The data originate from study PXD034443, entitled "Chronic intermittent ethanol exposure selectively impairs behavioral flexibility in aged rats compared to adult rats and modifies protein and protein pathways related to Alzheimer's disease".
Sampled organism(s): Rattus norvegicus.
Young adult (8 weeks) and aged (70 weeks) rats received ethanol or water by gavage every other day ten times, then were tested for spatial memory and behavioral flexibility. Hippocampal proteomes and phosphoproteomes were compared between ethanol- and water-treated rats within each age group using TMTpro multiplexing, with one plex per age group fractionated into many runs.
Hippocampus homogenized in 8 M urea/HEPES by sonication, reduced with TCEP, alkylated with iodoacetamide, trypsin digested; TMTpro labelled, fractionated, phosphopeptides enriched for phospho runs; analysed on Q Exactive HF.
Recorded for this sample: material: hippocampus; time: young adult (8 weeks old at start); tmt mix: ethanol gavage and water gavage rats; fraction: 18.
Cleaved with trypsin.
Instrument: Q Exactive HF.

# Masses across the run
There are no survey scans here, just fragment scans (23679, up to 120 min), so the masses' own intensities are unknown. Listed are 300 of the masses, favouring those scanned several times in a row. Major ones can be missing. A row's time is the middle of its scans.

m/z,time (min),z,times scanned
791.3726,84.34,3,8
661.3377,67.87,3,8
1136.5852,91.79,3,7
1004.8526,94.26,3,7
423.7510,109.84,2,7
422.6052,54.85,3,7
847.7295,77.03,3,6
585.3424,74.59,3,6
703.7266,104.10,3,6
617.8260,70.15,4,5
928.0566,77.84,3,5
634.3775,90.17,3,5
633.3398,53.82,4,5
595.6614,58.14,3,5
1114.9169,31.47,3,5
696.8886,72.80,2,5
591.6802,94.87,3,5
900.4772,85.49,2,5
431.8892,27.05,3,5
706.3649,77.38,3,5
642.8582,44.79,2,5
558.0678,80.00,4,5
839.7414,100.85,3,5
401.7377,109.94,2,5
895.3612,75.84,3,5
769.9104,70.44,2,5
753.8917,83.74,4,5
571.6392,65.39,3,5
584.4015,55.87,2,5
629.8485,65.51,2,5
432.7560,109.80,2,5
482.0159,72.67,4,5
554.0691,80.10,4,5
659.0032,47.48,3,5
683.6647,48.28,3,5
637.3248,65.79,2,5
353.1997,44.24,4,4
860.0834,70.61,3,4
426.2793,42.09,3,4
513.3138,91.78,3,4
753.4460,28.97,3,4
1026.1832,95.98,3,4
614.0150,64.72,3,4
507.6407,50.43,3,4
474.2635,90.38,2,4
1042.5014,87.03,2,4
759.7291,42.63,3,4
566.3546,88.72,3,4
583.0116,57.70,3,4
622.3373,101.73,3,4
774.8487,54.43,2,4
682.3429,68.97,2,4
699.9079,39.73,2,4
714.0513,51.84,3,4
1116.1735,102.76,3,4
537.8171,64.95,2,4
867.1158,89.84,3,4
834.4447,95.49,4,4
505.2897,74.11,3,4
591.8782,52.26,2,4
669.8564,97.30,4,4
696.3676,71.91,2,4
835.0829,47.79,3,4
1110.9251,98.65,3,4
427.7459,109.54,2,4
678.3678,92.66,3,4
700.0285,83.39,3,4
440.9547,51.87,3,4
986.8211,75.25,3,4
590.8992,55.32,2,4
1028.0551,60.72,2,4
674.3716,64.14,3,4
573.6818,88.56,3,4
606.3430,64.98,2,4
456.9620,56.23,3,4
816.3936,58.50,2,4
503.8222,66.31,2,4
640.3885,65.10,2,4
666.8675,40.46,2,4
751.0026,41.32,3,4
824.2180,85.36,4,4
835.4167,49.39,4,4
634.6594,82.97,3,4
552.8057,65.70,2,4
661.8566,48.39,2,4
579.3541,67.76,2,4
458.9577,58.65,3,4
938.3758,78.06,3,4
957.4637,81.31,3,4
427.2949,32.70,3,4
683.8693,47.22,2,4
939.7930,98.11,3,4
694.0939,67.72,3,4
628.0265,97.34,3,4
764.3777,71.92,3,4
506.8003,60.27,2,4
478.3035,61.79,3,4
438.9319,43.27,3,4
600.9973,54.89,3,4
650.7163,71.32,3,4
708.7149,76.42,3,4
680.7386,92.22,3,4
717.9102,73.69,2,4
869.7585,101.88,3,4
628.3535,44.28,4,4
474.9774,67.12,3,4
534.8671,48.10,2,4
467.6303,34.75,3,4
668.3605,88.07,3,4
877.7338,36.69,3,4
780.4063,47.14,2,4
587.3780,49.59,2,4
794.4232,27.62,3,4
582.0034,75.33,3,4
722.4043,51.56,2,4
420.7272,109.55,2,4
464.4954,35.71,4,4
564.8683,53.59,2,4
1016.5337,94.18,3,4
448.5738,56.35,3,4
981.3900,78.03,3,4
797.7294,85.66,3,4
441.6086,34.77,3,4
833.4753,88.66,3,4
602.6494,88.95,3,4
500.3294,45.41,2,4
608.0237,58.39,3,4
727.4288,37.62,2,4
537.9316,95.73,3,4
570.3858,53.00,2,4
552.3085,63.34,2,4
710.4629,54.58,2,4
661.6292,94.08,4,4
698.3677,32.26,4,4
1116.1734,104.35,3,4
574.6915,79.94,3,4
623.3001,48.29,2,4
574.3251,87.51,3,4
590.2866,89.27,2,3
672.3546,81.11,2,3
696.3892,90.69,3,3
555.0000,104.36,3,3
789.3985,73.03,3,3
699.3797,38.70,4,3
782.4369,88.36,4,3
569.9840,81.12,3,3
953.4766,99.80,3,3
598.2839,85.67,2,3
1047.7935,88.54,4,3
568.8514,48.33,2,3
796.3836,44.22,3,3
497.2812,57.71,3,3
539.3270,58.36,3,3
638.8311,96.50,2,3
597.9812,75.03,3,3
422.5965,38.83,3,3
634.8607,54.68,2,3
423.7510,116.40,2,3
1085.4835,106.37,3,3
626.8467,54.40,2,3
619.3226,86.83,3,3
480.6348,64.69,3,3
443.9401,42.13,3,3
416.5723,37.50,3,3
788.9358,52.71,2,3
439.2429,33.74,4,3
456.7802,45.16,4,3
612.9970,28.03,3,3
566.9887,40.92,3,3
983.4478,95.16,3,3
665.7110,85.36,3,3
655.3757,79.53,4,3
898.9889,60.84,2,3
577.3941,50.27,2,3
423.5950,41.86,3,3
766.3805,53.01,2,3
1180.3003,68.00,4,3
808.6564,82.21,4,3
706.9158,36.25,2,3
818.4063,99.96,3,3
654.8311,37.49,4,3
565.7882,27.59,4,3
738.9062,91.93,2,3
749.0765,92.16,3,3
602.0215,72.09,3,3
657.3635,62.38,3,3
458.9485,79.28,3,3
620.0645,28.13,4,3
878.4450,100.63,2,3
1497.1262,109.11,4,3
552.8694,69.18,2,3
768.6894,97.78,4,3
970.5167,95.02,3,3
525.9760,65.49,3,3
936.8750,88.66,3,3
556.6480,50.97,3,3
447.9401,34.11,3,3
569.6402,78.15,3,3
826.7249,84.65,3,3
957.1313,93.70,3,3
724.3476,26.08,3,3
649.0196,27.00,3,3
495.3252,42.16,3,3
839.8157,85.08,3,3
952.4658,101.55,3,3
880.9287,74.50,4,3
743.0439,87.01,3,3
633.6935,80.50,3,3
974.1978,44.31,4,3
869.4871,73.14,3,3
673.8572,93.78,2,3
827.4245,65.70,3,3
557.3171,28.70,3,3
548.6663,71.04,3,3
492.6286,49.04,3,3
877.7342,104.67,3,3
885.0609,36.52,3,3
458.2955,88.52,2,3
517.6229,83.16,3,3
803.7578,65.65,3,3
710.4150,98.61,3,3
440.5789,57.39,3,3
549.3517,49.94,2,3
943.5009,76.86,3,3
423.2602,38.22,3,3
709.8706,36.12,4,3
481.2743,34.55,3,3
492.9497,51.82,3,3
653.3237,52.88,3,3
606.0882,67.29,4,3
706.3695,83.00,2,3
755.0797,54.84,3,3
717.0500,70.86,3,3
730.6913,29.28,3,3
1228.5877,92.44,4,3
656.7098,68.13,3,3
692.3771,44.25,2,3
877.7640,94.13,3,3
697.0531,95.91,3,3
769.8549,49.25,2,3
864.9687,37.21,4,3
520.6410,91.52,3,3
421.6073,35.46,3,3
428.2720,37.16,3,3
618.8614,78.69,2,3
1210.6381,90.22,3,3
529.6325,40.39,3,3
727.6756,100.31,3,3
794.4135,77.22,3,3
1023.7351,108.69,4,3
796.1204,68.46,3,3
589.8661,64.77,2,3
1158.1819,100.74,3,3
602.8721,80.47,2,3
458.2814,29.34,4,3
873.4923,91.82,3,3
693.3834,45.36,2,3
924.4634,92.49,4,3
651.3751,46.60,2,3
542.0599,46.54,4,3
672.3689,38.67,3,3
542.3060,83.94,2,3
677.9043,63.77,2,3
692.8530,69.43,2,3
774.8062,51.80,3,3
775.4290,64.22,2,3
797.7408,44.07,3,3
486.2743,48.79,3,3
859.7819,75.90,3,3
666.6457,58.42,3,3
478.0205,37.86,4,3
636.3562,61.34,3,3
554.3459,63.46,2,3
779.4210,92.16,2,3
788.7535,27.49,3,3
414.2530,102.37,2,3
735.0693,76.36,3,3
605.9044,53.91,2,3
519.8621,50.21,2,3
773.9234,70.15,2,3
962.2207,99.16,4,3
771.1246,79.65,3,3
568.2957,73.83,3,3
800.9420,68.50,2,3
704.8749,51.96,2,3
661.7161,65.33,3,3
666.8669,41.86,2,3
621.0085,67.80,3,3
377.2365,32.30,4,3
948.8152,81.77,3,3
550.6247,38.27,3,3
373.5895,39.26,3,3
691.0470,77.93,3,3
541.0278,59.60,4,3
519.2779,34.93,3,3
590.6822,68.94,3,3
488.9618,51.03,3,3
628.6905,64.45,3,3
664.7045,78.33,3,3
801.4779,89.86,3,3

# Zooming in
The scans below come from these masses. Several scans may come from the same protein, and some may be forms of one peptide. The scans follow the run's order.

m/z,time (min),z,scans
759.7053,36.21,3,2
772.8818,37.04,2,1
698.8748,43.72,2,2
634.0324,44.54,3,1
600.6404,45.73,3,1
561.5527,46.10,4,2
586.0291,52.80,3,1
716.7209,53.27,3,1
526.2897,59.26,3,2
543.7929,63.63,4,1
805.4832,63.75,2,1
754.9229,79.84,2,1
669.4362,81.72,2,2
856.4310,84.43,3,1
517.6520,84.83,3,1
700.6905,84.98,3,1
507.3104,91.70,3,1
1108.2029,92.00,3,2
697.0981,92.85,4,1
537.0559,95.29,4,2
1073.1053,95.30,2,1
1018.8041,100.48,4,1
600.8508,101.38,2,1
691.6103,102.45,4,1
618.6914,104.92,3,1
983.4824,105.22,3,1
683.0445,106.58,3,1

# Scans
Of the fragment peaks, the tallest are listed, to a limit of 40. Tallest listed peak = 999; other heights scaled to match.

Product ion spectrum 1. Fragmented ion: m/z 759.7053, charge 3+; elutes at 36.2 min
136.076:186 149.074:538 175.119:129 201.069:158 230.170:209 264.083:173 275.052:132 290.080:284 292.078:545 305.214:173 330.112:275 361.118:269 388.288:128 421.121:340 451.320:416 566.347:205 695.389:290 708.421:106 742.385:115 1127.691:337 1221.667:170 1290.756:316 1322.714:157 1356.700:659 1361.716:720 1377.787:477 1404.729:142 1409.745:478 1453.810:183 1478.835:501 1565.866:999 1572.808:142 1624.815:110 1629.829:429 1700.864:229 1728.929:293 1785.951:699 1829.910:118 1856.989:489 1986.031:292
Candidates, best first:
  MC(+57.02)EAGYSTSYK(+304.21)EDK(+304.21) | 99%
Fragment assignments: 1565.866 -> y(8), 1785.951 -> y(10), 292.078 -> b(2), 1478.835 -> y(7), 1856.989 -> y(11), 1377.787 -> y(6), 451.320 -> y(1), 421.121 -> b(3), 1127.691 -> y(4), 1290.756 -> y(5), 1728.929 -> y(9), 1986.031 -> y(12), 695.389 -> y(3), 290.080 -> internal-C(+57.02)E, 361.118 -> internal-C(+57.02)EA, 566.347 -> y(2), 136.076 -> immonium Y, 305.214 -> whole tag, 264.083 -> a(2)

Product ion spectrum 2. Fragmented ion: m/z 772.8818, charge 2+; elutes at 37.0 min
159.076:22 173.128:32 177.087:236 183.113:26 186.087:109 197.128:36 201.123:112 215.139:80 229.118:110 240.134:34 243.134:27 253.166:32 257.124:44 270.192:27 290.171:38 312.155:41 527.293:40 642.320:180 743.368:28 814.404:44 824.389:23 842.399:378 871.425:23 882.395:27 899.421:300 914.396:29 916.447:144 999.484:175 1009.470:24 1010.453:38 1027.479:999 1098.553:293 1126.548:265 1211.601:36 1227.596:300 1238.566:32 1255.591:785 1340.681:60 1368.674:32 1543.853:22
Candidates, best first:
  IREQDEAGQVEISA | 99%
Fragment assignments: 1027.479 -> b(9), 1255.591 -> b(11), 842.399 -> b(7), 899.421 -> b(8), 1227.596 -> a(11), 1098.553 -> a(10), 1126.548 -> b(10), 177.087 -> y(2), 642.320 -> b(5), 999.484 -> a(9), 201.123 -> internal-IS, 229.118 -> internal-VE, 186.087 -> internal-GQ, 215.139 -> internal-EI-CO, 1340.681 -> a(12), 257.124 -> internal-AGQ, 814.404 -> a(7), 527.293 -> b(4), 1010.453 -> b(9)-NH3, 290.171 -> y(3), 173.128 -> internal-IS-CO, 253.166 -> b(2)-NH3, 1238.566 -> b(11)-NH3, 1368.674 -> b(12), 243.134 -> internal-EI, 270.192 -> b(2), 882.395 -> b(8)-NH3, 183.113 -> internal-IS-H2O, 1009.470 -> b(9)-H2O, 871.425 -> a(8), 824.389 -> b(7)-H2O, 159.076 -> y(2)-H2O

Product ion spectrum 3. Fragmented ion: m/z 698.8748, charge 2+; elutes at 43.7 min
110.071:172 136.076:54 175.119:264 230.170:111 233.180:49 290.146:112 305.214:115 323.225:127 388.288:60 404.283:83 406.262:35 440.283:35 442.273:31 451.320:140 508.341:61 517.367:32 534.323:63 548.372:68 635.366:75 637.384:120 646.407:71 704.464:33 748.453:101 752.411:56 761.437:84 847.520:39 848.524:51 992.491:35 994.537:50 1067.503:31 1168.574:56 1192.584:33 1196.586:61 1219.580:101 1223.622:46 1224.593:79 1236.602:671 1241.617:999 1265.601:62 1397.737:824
Candidates, best first:
  (+304.21)-TQTLVMEDR | 90%
Fragment assignments: 175.119 -> y(1), 305.214 -> whole tag, 290.146 -> y(2), 748.453 -> b(4), 635.366 -> b(3), 534.323 -> b(2), 847.520 -> b(5), 406.262 -> b(1)

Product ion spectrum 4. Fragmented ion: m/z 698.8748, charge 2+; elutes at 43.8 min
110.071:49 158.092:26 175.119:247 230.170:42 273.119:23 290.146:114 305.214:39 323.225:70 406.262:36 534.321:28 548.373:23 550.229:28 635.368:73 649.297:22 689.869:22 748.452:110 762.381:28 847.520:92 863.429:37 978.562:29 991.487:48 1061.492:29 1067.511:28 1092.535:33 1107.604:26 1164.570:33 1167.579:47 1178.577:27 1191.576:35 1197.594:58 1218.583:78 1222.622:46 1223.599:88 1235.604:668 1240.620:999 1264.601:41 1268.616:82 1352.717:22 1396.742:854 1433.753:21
The same precursor as scan 3 and at about the same time. The peaks in common include scan 3's b(1), b(2), b(3), b(4), b(5), y(1) and y(2).
Candidates, best first:
  (+304.21)-TQTLVMEDR | 99%
Fragment assignments: 1396.742 -> precursor, 175.119 -> y(1), 290.146 -> y(2), 748.452 -> b(4), 847.520 -> b(5), 635.368 -> b(3), 991.487 -> y(8), 1222.622 -> b(8), 305.214 -> whole tag, 863.429 -> y(7), 406.262 -> b(1), 978.562 -> b(6), 550.229 -> y(4), 534.321 -> b(2), 762.381 -> y(6), 1107.604 -> b(7), 158.092 -> y(1)-NH3, 273.119 -> y(2)-NH3, 649.297 -> y(5), 689.869 -> precursor-H2O^2

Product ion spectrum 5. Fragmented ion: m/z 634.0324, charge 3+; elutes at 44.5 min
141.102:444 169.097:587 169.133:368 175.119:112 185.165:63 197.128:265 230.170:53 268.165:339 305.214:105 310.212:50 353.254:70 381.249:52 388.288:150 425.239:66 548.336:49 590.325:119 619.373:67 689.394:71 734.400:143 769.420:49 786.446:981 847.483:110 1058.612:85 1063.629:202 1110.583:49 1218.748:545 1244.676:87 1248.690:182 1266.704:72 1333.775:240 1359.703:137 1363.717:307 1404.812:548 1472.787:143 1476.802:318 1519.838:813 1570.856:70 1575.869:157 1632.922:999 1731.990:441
Candidates, best first:
  APVIDADK(+304.21)PVSSQLR | 99%
Fragment assignments: 1632.922 -> y(12), 786.446 -> y(7), 1519.838 -> y(11), 169.097 -> b(2), 1404.812 -> y(10), 1218.748 -> y(8), 141.102 -> a(2), 1731.990 -> y(13), 169.133 -> internal-PV-CO, 268.165 -> b(3), 197.128 -> internal-PV, 1333.775 -> y(9), 734.400 -> b(12)-NH3^2, 590.325 -> y(5), 175.119 -> y(1), 305.214 -> whole tag, 689.394 -> y(6), 353.254 -> a(4), 619.373 -> internal-ADK(+304.21), 425.239 -> internal-PVID, 381.249 -> b(4), 310.212 -> internal-PVI, 548.336 -> internal-DK(+304.21), 769.420 -> y(7)-NH3

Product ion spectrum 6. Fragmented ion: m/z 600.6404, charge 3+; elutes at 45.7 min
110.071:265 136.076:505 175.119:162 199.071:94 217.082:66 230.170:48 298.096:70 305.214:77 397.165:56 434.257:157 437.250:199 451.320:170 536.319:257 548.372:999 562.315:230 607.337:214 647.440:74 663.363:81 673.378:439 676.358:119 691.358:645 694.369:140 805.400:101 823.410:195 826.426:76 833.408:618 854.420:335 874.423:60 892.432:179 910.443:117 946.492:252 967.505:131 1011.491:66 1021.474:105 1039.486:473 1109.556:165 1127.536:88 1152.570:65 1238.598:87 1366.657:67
Candidates, best first:
  (+304.21)-EQEYLC(+57.02)HVYVR | 99%
Fragment assignments: 691.358 -> b(3), 833.408 -> y(6), 136.076 -> immonium Y, 673.378 -> y(5), 854.420 -> b(4), 110.071 -> immonium H, 536.319 -> y(4), 946.492 -> y(7), 562.315 -> b(2), 437.250 -> y(3), 1109.556 -> y(8), 175.119 -> y(1), 434.257 -> b(1), 967.505 -> b(5), 1127.536 -> b(6), 1238.598 -> y(9), 663.363 -> a(3), 305.214 -> whole tag, 826.426 -> a(4), 298.096 -> internal-C(+57.02)H, 1366.657 -> y(10), 397.165 -> internal-C(+57.02)HV

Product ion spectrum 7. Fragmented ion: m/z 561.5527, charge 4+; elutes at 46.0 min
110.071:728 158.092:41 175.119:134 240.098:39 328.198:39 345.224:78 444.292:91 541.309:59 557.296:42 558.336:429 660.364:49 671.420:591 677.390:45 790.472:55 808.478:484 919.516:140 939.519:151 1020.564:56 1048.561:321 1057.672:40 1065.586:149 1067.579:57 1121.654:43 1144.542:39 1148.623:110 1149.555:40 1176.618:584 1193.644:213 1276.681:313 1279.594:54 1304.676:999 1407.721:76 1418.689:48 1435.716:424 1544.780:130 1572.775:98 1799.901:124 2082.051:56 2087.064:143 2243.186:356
Candidates, best first:
  (+304.21)-RSELEEQQMHLNVGLR | 99%
Fragment assignments: 1304.676 -> b(8), 110.071 -> immonium H, 671.420 -> y(6), 1176.618 -> b(7), 808.478 -> y(7), 558.336 -> y(5), 1435.716 -> b(9), 2243.186 -> precursor, 1048.561 -> b(6), 1276.681 -> a(8), 939.519 -> y(8), 919.516 -> b(5), 175.119 -> y(1), 1544.780 -> a(10), 1799.901 -> b(12), 1148.623 -> a(7), 1572.775 -> b(10), 444.292 -> y(4), 345.224 -> y(3), 1407.721 -> a(9), 541.309 -> y(5)-NH3, 1067.579 -> y(9), 1020.564 -> a(6), 790.472 -> b(4), 660.364 -> b(3)-NH3, 1418.689 -> b(9)-NH3, 677.390 -> b(3), 557.296 -> precursor-NH3^4, 158.092 -> y(1)-NH3, 328.198 -> y(3)-NH3

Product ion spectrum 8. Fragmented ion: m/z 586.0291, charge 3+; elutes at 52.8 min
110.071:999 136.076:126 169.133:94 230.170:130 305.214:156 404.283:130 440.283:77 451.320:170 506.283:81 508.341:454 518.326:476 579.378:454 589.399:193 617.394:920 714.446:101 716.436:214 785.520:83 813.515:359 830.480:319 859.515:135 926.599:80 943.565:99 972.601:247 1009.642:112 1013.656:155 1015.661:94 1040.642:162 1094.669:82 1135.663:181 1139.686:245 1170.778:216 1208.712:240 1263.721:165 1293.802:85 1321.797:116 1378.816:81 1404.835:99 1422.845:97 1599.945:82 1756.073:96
Candidates, best first:
  (+304.21)-VNVPVIGGHAGK(+304.21) | 99%
Fragment assignments: 110.071 -> immonium H, 617.394 -> b(3), 518.326 -> b(2), 508.341 -> y(2), 579.378 -> y(3), 813.515 -> b(5), 830.480 -> y(6), 1139.686 -> y(9), 716.436 -> y(4), 589.399 -> a(3), 451.320 -> y(1), 1040.642 -> b(8), 305.214 -> whole tag, 404.283 -> b(1), 714.446 -> b(4), 943.565 -> y(7), 1756.073 -> precursor, 785.520 -> a(5), 926.599 -> b(6)

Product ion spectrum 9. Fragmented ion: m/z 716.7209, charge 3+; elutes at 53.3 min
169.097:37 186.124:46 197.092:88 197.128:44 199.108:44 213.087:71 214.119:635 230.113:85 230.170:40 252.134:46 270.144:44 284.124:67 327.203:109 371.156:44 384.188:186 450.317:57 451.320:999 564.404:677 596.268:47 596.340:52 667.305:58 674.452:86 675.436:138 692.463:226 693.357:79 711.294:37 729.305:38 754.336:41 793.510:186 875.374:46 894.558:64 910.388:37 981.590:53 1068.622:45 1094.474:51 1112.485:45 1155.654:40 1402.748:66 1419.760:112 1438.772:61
Candidates, best first:
  VNLPTANPDASSSTTQIK(+304.21) | 99%
Fragment assignments: 451.320 -> y(1), 564.404 -> y(2), 214.119 -> b(2), 692.463 -> y(3), 384.188 -> internal-PTAN, 793.510 -> y(4), 675.436 -> y(3)-NH3, 327.203 -> b(3), 197.092 -> b(2)-NH3, 674.452 -> y(3)-H2O, 230.113 -> internal-TQ, 693.357 -> b(7)-NH3, 213.087 -> internal-PD, 284.124 -> internal-PDA, 894.558 -> y(5), 1438.772 -> y(11), 981.590 -> y(6), 596.340 -> b(6), 596.268 -> internal-PTANPD, 252.134 -> internal-PTA-H2O, 186.124 -> a(2), 1068.622 -> y(7), 199.108 -> internal-PT, 371.156 -> internal-PDAS, 270.144 -> internal-PTA, 1155.654 -> y(8)

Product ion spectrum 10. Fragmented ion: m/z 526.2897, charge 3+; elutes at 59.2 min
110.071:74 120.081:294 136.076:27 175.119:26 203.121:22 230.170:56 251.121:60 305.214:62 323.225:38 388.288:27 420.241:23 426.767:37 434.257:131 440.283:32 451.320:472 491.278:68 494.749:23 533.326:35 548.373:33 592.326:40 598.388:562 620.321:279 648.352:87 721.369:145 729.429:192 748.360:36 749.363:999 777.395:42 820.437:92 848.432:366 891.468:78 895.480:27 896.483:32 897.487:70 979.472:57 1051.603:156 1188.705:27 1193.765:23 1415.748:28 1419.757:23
Candidates, best first:
  (+304.21)-EGEEVMFK(+304.21) | 99%
Fragment assignments: 749.363 -> b(4), 598.388 -> y(2), 451.320 -> y(1), 848.432 -> b(5), 120.081 -> immonium F, 620.321 -> b(3), 729.429 -> y(3), 721.369 -> a(4), 434.257 -> b(1), 820.437 -> a(5), 491.278 -> b(2), 305.214 -> whole tag, 979.472 -> b(6), 592.326 -> a(3)

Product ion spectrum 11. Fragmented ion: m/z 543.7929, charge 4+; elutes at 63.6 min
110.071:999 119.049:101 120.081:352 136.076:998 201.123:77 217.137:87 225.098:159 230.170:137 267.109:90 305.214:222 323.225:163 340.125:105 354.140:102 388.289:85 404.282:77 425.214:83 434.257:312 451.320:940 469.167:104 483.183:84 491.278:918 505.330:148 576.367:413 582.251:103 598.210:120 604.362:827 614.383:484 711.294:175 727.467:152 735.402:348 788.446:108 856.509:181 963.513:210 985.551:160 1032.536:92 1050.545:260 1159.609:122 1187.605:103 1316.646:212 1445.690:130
Candidates, best first:
  (+304.21)-EGLMLDSHEELYK(+304.21) | 99%
Fragment assignments: 110.071 -> immonium H, 136.076 -> immonium Y, 451.320 -> y(1), 491.278 -> b(2), 604.362 -> b(3), 614.383 -> y(2), 576.367 -> a(3), 735.402 -> b(4), 434.257 -> b(1), 1050.545 -> b(7), 305.214 -> whole tag, 1316.646 -> b(9), 963.513 -> b(6), 856.509 -> y(4), 985.551 -> y(5), 225.098 -> internal-SH, 727.467 -> y(3), 1445.690 -> b(10), 1159.609 -> a(8), 340.125 -> internal-DSH, 469.167 -> internal-DSHE, 1187.605 -> b(8), 354.140 -> internal-SHE, 1032.536 -> b(7)-H2O, 267.109 -> internal-HE, 483.183 -> internal-SHEE

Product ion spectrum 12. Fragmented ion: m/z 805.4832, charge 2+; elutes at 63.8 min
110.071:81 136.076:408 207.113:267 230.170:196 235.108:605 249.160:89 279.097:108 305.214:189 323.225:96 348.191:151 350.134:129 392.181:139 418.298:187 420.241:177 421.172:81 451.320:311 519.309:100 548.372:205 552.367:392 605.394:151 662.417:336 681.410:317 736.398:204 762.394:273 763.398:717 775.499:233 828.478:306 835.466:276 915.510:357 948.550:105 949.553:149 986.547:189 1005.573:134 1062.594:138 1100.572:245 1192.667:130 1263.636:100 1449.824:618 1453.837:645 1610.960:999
Candidates, best first:
  (+304.21)-LC(+57.02)GTVLGGPK(+304.21) | 99%
Fragment assignments: 662.417 -> y(4), 451.320 -> y(1), 835.466 -> b(5), 775.499 -> y(5), 548.372 -> y(2), 736.398 -> b(4), 305.214 -> whole tag, 418.298 -> b(1), 605.394 -> y(3), 1062.594 -> b(8), 1005.573 -> b(7), 1192.667 -> y(9), 948.550 -> b(6)

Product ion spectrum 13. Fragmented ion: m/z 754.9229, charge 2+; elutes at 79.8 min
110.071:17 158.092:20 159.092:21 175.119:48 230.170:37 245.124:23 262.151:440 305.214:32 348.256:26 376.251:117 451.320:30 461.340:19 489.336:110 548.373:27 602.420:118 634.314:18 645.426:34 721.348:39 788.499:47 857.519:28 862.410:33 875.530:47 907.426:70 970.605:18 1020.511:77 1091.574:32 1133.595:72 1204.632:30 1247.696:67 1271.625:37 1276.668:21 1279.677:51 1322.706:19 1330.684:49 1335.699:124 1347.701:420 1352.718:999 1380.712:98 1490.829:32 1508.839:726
Candidates, best first:
  (+304.21)-AILWSLSGDSR | 99%
Fragment assignments: 1508.839 -> precursor, 262.151 -> y(2), 602.420 -> b(3), 376.251 -> b(1), 489.336 -> b(2), 1020.511 -> y(9), 1133.595 -> y(10), 907.426 -> y(8), 1247.696 -> b(9), 175.119 -> y(1), 788.499 -> b(4), 875.530 -> b(5), 721.348 -> y(7), 305.214 -> whole tag, 857.519 -> b(5)-H2O, 348.256 -> a(1), 245.124 -> y(2)-NH3, 159.092 -> immonium W, 158.092 -> y(1)-NH3, 461.340 -> a(2), 970.605 -> b(6)-H2O, 634.314 -> y(6)

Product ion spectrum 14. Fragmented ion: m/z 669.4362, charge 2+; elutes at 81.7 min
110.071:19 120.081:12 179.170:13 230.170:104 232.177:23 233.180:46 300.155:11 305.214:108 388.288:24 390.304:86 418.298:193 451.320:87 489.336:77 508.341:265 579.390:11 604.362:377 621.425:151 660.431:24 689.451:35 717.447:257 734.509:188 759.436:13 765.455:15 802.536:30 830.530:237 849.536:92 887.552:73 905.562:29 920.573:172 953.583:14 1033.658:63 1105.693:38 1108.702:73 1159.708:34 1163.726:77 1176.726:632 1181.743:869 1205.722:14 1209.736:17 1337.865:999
Candidates, best first:
  (+304.21)-LADLLGK(+304.21) | 99%
Fragment assignments: 1337.865 -> precursor, 604.362 -> b(3), 508.341 -> y(2), 717.447 -> b(4), 830.530 -> b(5), 418.298 -> b(1), 734.509 -> y(4), 920.573 -> y(6), 621.425 -> y(3), 305.214 -> whole tag, 849.536 -> y(5), 451.320 -> y(1), 390.304 -> a(1), 489.336 -> b(2), 887.552 -> b(6), 689.451 -> a(4), 802.536 -> a(5), 660.431 -> precursor-H2O^2, 300.155 -> internal-ADL

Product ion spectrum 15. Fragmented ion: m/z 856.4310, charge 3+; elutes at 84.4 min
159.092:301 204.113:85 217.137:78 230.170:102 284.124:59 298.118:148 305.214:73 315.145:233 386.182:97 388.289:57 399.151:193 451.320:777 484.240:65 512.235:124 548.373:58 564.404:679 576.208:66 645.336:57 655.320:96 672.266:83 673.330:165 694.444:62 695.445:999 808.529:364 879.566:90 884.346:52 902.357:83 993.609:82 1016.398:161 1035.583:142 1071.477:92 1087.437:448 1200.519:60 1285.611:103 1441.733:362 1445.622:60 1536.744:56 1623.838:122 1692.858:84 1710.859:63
Candidates, best first:
  WQASSLPADDLC(+57.02)TENAIMLK(+304.21) | 99%
Fragment assignments: 695.445 -> y(3), 451.320 -> y(1), 564.404 -> y(2), 808.529 -> y(4), 159.092 -> immonium W, 315.145 -> b(2), 399.151 -> internal-PADD, 673.330 -> b(6), 298.118 -> b(2)-NH3, 512.235 -> internal-PADDL, 386.182 -> b(3), 655.320 -> b(6)-H2O, 1071.477 -> b(10), 879.566 -> y(5), 672.266 -> internal-PADDLC(+57.02), 993.609 -> y(6), 305.214 -> whole tag, 284.124 -> internal-PAD, 645.336 -> a(6)

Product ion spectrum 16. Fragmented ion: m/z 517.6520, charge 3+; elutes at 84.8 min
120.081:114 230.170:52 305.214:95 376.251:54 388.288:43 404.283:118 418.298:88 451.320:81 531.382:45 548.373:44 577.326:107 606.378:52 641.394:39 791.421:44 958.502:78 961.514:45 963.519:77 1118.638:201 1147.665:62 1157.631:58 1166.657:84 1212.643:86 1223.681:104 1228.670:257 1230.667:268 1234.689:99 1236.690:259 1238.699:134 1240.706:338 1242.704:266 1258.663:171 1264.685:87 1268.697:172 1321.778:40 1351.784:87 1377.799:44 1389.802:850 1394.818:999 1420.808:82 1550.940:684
Candidates, best first: no reliable match

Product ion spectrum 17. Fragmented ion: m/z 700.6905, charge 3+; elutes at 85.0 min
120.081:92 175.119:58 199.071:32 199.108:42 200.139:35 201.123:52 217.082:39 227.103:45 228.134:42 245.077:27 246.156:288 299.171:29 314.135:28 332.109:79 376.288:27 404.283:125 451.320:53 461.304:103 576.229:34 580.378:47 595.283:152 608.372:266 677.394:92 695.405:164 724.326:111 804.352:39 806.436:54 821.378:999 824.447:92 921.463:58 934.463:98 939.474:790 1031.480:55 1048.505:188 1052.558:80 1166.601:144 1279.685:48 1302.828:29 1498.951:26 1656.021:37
Candidates, best first:
  (+304.21)-VGFSEDINLPESFDAR | 99%
Fragment assignments: 821.378 -> y(7), 939.474 -> b(6), 246.156 -> y(2), 608.372 -> b(3), 1048.505 -> y(9), 695.405 -> b(4), 595.283 -> y(5), 1166.601 -> b(8), 404.283 -> b(1), 724.326 -> y(6), 461.304 -> b(2), 934.463 -> y(8), 824.447 -> b(5), 120.081 -> immonium F, 677.394 -> b(4)-H2O, 1052.558 -> b(7), 332.109 -> internal-SED, 921.463 -> b(6)-H2O, 175.119 -> y(1), 1031.480 -> y(9)-NH3, 806.436 -> b(5)-H2O, 1279.685 -> b(9), 580.378 -> a(3), 227.103 -> internal-PE, 228.134 -> internal-IN, 199.108 -> internal-PE-CO, 217.082 -> internal-SE, 804.352 -> y(7)-NH3, 200.139 -> internal-IN-CO, 576.229 -> internal-PESFD, 199.071 -> internal-SE-H2O, 314.135 -> internal-PES, 245.077 -> internal-ED, 376.288 -> a(1)

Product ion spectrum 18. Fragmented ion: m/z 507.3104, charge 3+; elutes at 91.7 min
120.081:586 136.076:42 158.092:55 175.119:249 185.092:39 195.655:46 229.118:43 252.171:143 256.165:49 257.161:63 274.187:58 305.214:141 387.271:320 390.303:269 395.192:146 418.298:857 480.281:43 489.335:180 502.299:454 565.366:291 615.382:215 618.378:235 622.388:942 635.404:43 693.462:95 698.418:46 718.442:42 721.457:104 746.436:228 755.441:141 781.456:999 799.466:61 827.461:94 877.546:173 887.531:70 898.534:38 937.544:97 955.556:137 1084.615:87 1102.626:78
Candidates, best first:
  (+304.21)-IFGVTT(-18.01)LDIVR | 75%
  (+304.21)-IFGVT(-18.01)TLDIVR | 10%
Fragment assignments under the best match: 781.456 -> y(7)-H2O, 622.388 -> b(3), 418.298 -> b(1), 120.081 -> immonium F, 502.299 -> y(4), 387.271 -> y(3), 565.366 -> b(2), 390.303 -> a(1), 175.119 -> y(1), 615.382 -> y(5), 305.214 -> whole tag, 955.556 -> y(9), 721.457 -> b(4), 937.544 -> y(9)-H2O, 693.462 -> a(4), 1084.615 -> y(10)-H2O, 1102.626 -> y(10), 887.531 -> b(6)-H2O, 257.161 -> y(2)-NH3, 799.466 -> y(7), 274.187 -> y(2), 158.092 -> y(1)-NH3, 698.418 -> y(6), 229.118 -> internal-LD, 185.092 -> internal-TT(-18.01), 898.534 -> y(8)

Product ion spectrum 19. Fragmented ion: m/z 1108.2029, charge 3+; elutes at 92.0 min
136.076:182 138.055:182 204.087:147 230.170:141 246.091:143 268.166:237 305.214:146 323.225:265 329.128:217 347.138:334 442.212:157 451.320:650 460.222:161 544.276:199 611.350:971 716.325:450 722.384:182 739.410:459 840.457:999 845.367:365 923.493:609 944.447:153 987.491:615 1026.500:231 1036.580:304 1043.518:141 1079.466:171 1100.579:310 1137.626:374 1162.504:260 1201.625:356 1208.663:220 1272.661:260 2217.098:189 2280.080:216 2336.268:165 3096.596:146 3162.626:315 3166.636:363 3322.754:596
Candidates, best first:
  MNTLLANGEVPGLFEGDEYATLM(+15.99)TQC(+57.02)K(+304.21) | 99%
Fragment assignments: 840.457 -> y(4), 611.350 -> y(2), 451.320 -> y(1), 987.491 -> y(5), 923.493 -> y(5)-CH4SO, 739.410 -> y(3), 1137.626 -> y(7)-CH4SO, 1201.625 -> y(7), 347.138 -> b(3), 1100.579 -> y(6), 1036.580 -> y(6)-CH4SO, 1272.661 -> y(8), 268.166 -> internal-PGL, 1026.500 -> b(10)-NH3, 1208.663 -> y(8)-CH4SO, 329.128 -> b(3)-H2O, 2280.080 -> y(17), 544.276 -> internal-PGLFE, 722.384 -> y(3)-NH3, 136.076 -> immonium Y, 460.222 -> b(4), 442.212 -> b(4)-H2O, 944.447 -> b(9), 305.214 -> whole tag, 246.091 -> b(2), 1043.518 -> b(10)

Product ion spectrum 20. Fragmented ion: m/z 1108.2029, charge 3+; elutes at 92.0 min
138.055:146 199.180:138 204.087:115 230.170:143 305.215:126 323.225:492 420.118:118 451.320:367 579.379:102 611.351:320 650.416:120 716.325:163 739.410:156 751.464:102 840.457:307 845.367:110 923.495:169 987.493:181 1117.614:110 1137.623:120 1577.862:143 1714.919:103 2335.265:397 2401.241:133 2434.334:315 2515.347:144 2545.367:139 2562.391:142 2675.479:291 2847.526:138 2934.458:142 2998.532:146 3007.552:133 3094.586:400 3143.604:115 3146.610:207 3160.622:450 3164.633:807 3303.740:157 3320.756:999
Same precursor as scan 19 and at about the same time. Recurring here: that scan's y(1), y(2), y(3), y(4) and y(5).
Candidates, best first:
  MNTLLANGEVPGLFEGDEYATLM(+15.99)TQC(+57.02)K(+304.21) | 60%
Fragment assignments: 451.320 -> y(1), 611.351 -> y(2), 840.457 -> y(4), 987.493 -> y(5), 923.495 -> y(5)-CH4SO, 739.410 -> y(3), 305.215 -> whole tag, 1137.623 -> y(7)-CH4SO

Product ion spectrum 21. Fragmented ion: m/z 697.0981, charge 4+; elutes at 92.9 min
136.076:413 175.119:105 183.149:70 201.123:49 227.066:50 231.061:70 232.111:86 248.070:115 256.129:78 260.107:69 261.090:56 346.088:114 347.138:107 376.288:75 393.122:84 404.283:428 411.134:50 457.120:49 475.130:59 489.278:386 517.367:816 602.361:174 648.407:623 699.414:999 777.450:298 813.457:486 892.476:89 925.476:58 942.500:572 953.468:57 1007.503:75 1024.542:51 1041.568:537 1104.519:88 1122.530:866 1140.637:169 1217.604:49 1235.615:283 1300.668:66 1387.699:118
Candidates, best first:
  (+304.21)-VLMEDDDLYSC(+57.02)VVENPISQVR | 99%
Fragment assignments: 699.414 -> y(6), 1122.530 -> b(7), 517.367 -> b(2), 648.407 -> b(3), 942.500 -> y(8), 1041.568 -> y(9), 813.457 -> y(7), 404.283 -> b(1), 136.076 -> immonium Y, 489.278 -> y(4), 777.450 -> b(4), 1235.615 -> b(8), 602.361 -> y(5), 1140.637 -> y(10), 1387.699 -> y(12), 248.070 -> internal-SC(+57.02), 346.088 -> internal-DDD, 347.138 -> internal-SC(+57.02)V, 175.119 -> y(1), 892.476 -> b(5), 1104.519 -> b(7)-H2O, 232.111 -> internal-C(+57.02)V-CO, 393.122 -> internal-YSC(+57.02)-H2O, 376.288 -> a(1), 1007.503 -> b(6), 231.061 -> internal-DD, 260.107 -> internal-C(+57.02)V, 1300.668 -> y(11), 475.130 -> internal-EDDD, 925.476 -> y(8)-NH3, 261.090 -> internal-ME, 1024.542 -> y(9)-NH3, 411.134 -> internal-YSC(+57.02), 201.123 -> internal-IS, 1217.604 -> b(8)-H2O

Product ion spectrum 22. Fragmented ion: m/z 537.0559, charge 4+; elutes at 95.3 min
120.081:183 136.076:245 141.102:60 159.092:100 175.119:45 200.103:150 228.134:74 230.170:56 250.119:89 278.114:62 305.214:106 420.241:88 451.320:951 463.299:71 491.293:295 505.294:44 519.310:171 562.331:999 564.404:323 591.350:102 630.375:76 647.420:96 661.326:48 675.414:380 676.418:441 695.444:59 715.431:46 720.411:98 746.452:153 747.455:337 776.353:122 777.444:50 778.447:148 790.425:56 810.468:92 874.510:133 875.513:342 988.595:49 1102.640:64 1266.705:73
Candidates, best first:
  (+304.21)-WAIAQLNYADMLK(+304.21) | 99%
Fragment assignments: 562.331 -> b(2), 451.320 -> y(1), 675.414 -> b(3), 564.404 -> y(2), 491.293 -> b(1), 136.076 -> immonium Y, 746.452 -> b(4), 200.103 -> internal-AQ, 874.510 -> b(5), 305.214 -> whole tag, 159.092 -> immonium W, 647.420 -> a(3), 810.468 -> y(4), 250.119 -> internal-NY-CO, 228.134 -> internal-LN, 463.299 -> a(1), 278.114 -> internal-NY, 695.444 -> y(3)

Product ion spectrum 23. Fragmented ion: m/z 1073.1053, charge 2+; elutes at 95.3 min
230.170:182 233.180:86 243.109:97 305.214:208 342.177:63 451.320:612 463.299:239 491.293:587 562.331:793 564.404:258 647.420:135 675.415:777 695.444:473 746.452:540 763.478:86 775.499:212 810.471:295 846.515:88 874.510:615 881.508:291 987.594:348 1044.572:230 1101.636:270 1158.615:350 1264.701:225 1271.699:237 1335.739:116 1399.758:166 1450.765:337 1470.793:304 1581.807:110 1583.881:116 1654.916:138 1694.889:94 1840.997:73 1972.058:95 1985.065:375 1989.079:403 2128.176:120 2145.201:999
The same neutral mass as scan 22, at another charge and at about the same time. Recurring here: that scan's b(2), b(3), b(4), b(5), y(1), y(2), y(3) and y(4).
Candidates, best first:
  (+304.21)-WAIAQLNYADMLK(+304.21) | 99%
Fragment assignments: 2145.201 -> precursor, 562.331 -> b(2), 675.415 -> b(3), 874.510 -> b(5), 451.320 -> y(1), 491.293 -> b(1), 746.452 -> b(4), 695.444 -> y(3), 1158.615 -> y(7), 987.594 -> b(6), 1450.765 -> b(10), 1470.793 -> y(10), 810.471 -> y(4), 881.508 -> y(5), 1101.636 -> b(7), 564.404 -> y(2), 463.299 -> a(1), 1271.699 -> y(8), 1044.572 -> y(6), 1264.701 -> b(8), 305.214 -> whole tag, 1399.758 -> y(9), 1654.916 -> y(12), 647.420 -> a(3), 1335.739 -> b(9), 1583.881 -> y(11), 1581.807 -> b(11), 1694.889 -> b(12), 846.515 -> a(5)

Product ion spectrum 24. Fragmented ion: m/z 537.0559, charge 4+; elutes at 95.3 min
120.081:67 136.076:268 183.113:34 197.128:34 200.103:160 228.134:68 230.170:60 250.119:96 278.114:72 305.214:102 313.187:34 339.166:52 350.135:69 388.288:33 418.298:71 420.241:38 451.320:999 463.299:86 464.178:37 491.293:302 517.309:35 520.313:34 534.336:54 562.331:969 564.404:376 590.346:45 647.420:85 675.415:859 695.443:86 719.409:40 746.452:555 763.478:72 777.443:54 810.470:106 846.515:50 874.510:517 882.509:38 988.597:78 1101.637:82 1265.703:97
Same precursor as scan 22 and at about the same time. Recurring here: scan 22's b(2), b(3), b(4), b(5), y(1), y(2), y(3) and y(4).
Candidates, best first:
  (+304.21)-WAIAQLNYADMLK(+304.21) | 99%
Fragment assignments: 451.320 -> y(1), 562.331 -> b(2), 675.415 -> b(3), 746.452 -> b(4), 874.510 -> b(5), 564.404 -> y(2), 491.293 -> b(1), 136.076 -> immonium Y, 200.103 -> internal-AQ, 810.470 -> y(4), 305.214 -> whole tag, 250.119 -> internal-NY-CO, 463.299 -> a(1), 695.443 -> y(3), 647.420 -> a(3), 1101.637 -> b(7), 278.114 -> internal-NY, 350.135 -> internal-YAD, 228.134 -> internal-LN, 534.336 -> a(2), 846.515 -> a(5), 464.178 -> internal-NYAD, 313.187 -> internal-IAQ

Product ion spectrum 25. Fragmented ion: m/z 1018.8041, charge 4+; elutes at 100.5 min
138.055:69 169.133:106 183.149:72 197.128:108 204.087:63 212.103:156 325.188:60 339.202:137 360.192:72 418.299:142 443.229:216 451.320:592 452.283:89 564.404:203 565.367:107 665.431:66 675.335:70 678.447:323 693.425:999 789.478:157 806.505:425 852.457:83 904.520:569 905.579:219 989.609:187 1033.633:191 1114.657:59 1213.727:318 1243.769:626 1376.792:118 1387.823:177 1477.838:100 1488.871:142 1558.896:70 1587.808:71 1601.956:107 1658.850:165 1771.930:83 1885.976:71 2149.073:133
Candidates, best first:
  (+304.21)-FLGAPNLPVYTVDC(+57.02)SSSGTSILTGSPIQVQNIK(+304.21) | 99%
Fragment assignments: 693.425 -> b(4), 1243.769 -> y(8), 451.320 -> y(1), 904.520 -> b(6), 806.505 -> y(4), 678.447 -> y(3), 1213.727 -> b(9), 905.579 -> y(5), 564.404 -> y(2), 1033.633 -> y(6), 1387.823 -> y(10), 789.478 -> y(4)-NH3, 212.103 -> internal-PN, 1488.871 -> y(11), 339.202 -> internal-PIQ, 1376.792 -> b(10), 197.128 -> internal-PV, 1601.956 -> y(12), 565.367 -> b(2), 169.133 -> internal-PV-CO, 1477.838 -> b(11), 452.283 -> b(1), 360.192 -> internal-PVY, 675.335 -> internal-PVYTVD, 1558.896 -> b(12)-H2O, 665.431 -> a(4), 325.188 -> internal-PNL, 1114.657 -> b(8)

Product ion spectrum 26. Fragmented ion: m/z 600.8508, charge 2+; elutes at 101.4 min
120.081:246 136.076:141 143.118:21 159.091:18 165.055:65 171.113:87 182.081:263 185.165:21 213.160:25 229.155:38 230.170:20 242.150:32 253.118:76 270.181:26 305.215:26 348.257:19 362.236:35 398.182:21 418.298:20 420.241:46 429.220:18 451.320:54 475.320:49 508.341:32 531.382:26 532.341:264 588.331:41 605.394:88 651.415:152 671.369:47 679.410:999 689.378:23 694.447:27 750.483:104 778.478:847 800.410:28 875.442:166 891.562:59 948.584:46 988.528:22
Candidates, best first:
  (+304.21)-GLGFVLGAY | 99%
Fragment assignments: 679.410 -> b(4), 778.478 -> b(5), 532.341 -> b(3), 182.081 -> y(1), 120.081 -> immonium F, 651.415 -> a(4), 136.076 -> immonium Y, 750.483 -> a(5), 171.113 -> internal-LG, 253.118 -> y(2), 891.562 -> b(6), 475.320 -> b(2), 948.584 -> b(7), 362.236 -> b(1), 242.150 -> internal-LGA, 305.215 -> whole tag, 270.181 -> internal-VLG, 213.160 -> internal-VL, 143.118 -> internal-LG-CO, 185.165 -> internal-VL-CO

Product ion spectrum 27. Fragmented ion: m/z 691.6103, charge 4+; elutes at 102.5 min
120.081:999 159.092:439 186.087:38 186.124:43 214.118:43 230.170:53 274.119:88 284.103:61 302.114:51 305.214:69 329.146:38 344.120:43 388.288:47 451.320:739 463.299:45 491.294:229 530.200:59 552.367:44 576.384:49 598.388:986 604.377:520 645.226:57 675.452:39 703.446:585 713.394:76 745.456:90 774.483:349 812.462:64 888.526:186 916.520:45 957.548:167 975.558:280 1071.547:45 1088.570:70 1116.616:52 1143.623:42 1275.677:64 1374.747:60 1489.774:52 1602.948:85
Candidates, best first:
  (+304.21)-WLVANSWNVDWGDNGFFK(+304.21) | 99%
Fragment assignments: 120.081 -> immonium F, 598.388 -> y(2), 451.320 -> y(1), 703.446 -> b(3), 604.377 -> b(2), 159.092 -> immonium W, 774.483 -> b(4), 975.558 -> b(6), 491.294 -> b(1), 888.526 -> b(5), 957.548 -> b(6)-H2O, 745.456 -> y(3), 274.119 -> internal-SW, 1088.570 -> y(7), 305.214 -> whole tag, 1275.677 -> b(8), 1374.747 -> b(9), 1489.774 -> b(10), 302.114 -> internal-DW, 576.384 -> a(2), 1071.547 -> y(7)-NH3, 463.299 -> a(1), 916.520 -> y(5), 344.120 -> internal-GDNG, 214.118 -> internal-NV, 186.124 -> internal-NV-CO, 1143.623 -> b(7)-H2O, 675.452 -> a(3), 329.146 -> internal-NVD, 186.087 -> internal-AN

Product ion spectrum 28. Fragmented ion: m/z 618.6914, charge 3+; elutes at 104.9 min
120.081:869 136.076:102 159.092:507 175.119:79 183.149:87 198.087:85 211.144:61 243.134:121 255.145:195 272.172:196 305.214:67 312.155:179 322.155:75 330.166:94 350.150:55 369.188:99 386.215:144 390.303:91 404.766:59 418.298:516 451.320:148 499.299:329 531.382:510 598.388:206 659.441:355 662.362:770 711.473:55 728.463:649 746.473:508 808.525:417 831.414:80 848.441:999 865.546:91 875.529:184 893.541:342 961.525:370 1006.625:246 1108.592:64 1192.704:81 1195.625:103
Candidates, best first:
  (+304.21)-IIQSFLWYLNPR | 99%
Fragment assignments: 848.441 -> y(6), 120.081 -> immonium F, 662.362 -> y(5), 728.463 -> b(4)-H2O, 418.298 -> b(1), 531.382 -> b(2), 746.473 -> b(4), 159.092 -> immonium W, 961.525 -> y(7), 659.441 -> b(3), 893.541 -> b(5), 499.299 -> y(4), 1006.625 -> b(6), 272.172 -> y(2), 255.145 -> y(2)-NH3, 875.529 -> b(5)-H2O, 386.215 -> y(3), 1195.625 -> y(9), 136.076 -> immonium Y, 369.188 -> y(3)-NH3, 390.303 -> a(1), 865.546 -> a(5), 1192.704 -> b(7), 831.414 -> y(6)-NH3, 175.119 -> y(1), 322.155 -> internal-WY-CO, 305.214 -> whole tag, 1108.592 -> y(8), 350.150 -> internal-WY

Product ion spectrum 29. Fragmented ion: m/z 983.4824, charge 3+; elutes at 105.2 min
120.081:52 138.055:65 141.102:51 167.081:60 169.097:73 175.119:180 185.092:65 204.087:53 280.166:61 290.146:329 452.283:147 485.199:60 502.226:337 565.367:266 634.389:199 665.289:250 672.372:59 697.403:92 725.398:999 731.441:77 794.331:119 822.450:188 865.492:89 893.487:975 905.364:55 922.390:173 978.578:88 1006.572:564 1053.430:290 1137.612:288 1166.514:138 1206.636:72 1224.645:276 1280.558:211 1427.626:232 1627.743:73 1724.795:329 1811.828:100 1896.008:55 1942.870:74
Candidates, best first:
  (+304.21)-FLC(+57.02)PAIMSPSLFNLMQEYPDDR | 99%
Fragment assignments: 725.398 -> b(3), 893.487 -> b(5), 1006.572 -> b(6), 502.226 -> y(4), 290.146 -> y(2), 1724.795 -> y(14), 1053.430 -> y(8), 1137.612 -> b(7), 1224.645 -> b(8), 565.367 -> b(2), 665.289 -> y(5), 1427.626 -> y(11), 1280.558 -> y(10), 822.450 -> b(4), 175.119 -> y(1), 922.390 -> y(7), 452.283 -> b(1), 1166.514 -> y(9), 794.331 -> y(6), 1811.828 -> y(15), 697.403 -> a(3), 865.492 -> a(5), 978.578 -> a(6), 1942.870 -> y(16), 169.097 -> internal-PA, 1627.743 -> y(13), 1206.636 -> b(8)-H2O, 185.092 -> internal-SP, 485.199 -> y(4)-NH3, 167.081 -> internal-SP-H2O, 672.372 -> internal-PSLFNL, 905.364 -> y(7)-NH3, 1896.008 -> b(14), 120.081 -> immonium F, 141.102 -> internal-PA-CO

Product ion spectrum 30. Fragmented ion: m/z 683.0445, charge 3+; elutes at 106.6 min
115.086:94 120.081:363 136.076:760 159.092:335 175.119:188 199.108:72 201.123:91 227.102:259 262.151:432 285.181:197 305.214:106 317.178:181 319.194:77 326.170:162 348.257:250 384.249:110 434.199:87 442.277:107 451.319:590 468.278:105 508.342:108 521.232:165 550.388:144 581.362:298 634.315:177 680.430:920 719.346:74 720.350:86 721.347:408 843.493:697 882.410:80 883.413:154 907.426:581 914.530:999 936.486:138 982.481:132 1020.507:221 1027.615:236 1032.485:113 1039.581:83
Against scan 13, this peptide measures about 538.28 Da heavier. Recurring here: scan 13's y(1), y(2), y(6), y(7), y(8) and y(9). Shifted by that mass: that scan's b(1) to 914.530 (b(5) here), b(2) to 1027.615 (b(6) here).
Candidates, best first:
  (+304.21)-YLVYAILWSLSGDSR | 99%
Fragment assignments: 914.530 -> b(5), 680.430 -> b(3), 136.076 -> immonium Y, 843.493 -> b(4), 907.426 -> y(8), 262.151 -> y(2), 721.347 -> y(7), 159.092 -> immonium W, 581.362 -> b(2), 1027.615 -> b(6), 1020.507 -> y(9), 175.119 -> y(1), 634.315 -> y(6), 521.232 -> y(5), 305.214 -> whole tag, 468.278 -> b(1), 201.123 -> internal-SL, 434.199 -> y(4)

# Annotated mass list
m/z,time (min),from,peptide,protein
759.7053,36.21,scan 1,MC(+57.02)EAGYSTSYK(+304.21)EDK(+304.21),Ctsb
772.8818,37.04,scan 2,IREQDEAGQVEISA,Hepacam
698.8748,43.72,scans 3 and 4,(+304.21)-TQTLVMEDR,Gpr158
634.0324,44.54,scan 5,APVIDADK(+304.21)PVSSQLR,Dync1h1
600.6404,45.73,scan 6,(+304.21)-EQEYLC(+57.02)HVYVR,Ykt6
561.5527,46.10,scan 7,(+304.21)-RSELEEQQMHLNVGLR,Dync1h1
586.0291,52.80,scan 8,(+304.21)-VNVPVIGGHAGK(+304.21),Mdh2
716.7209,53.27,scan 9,VNLPTANPDASSSTTQIK(+304.21),Gpr158
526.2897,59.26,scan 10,(+304.21)-EGEEVMFK(+304.21),Dync1h1
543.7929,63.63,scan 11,(+304.21)-EGLMLDSHEELYK(+304.21),Dync1h1
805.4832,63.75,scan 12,(+304.21)-LC(+57.02)GTVLGGPK(+304.21),a variant or close relative of Ctsb
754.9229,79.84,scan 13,(+304.21)-AILWSLSGDSR,Dync1h1
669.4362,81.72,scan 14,(+304.21)-LADLLGK(+304.21),Dync1h1
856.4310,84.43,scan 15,WQASSLPADDLC(+57.02)TENAIMLK(+304.21),Dync1h1
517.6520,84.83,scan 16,unassigned,-
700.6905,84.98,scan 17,(+304.21)-VGFSEDINLPESFDAR,Ctsb
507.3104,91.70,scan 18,(+304.21)-IFGVTT(-18.01)LDIVR (site uncertain),Mdh2
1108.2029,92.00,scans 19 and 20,MNTLLANGEVPGLFEGDEYATLM(+15.99)TQC(+57.02)K(+304.21),Dync1h1
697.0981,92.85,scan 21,(+304.21)-VLMEDDDLYSC(+57.02)VVENPISQVR,Hepacam
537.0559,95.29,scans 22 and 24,(+304.21)-WAIAQLNYADMLK(+304.21),Dync1h1
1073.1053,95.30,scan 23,(+304.21)-WAIAQLNYADMLK(+304.21),Dync1h1
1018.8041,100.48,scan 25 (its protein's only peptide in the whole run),(+304.21)-FLGAPNLPVYTVDC(+57.02)SSSGTSILTGSPIQVQNIK(+304.21),Smchd1 (rests on one peptide)
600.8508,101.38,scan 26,(+304.21)-GLGFVLGAY,Gpr158
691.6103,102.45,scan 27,(+304.21)-WLVANSWNVDWGDNGFFK(+304.21),Ctsb
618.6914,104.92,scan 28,(+304.21)-IIQSFLWYLNPR,Dgkz
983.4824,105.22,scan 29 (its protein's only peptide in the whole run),(+304.21)-FLC(+57.02)PAIMSPSLFNLMQEYPDDR,Rasal2 (rests on one peptide)
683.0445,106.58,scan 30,(+304.21)-YLVYAILWSLSGDSR,Dync1h1

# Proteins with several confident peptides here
- Scans 1, 12, 17 and 27: 4 peptides of Cathepsin B (Ctsb, P00787) or of its close relatives.
- Scans 2 and 21: 2 peptides of Hepatic and glial cell adhesion molecule (Hepacam, A0A8I6B3X3). These scans cover residues 207-227 and 405-418 of its 418 residues.
- Scans 3, 4, 9 and 26: 3 peptides of Metabotropic glycine receptor (Gpr158, D4A6L0). These scans cover residues 342-350, 920-928 and 977-994 of its 1202 residues.
- Scans 5, 7, 10, 11, 13, 14, 15, 19, 22, 23, 24 and 30: 10 peptides of Cytoplasmic dynein 1 heavy chain 1 (Dync1h1, P38650). These scans cover residues 120-134, 1602-1608, 1678-1685, 2491-2505, 3006-3032, 3038-3050, 3189-3204, 3393-3405 and 3560-3579 of its 4644 residues. Scan 20 may belong here too.
- Scans 8 and 18: 2 peptides of Malate dehydrogenase, mitochondrial (Mdh2, P04636). These scans cover residues 166-176 and 192-203 of its 338 residues.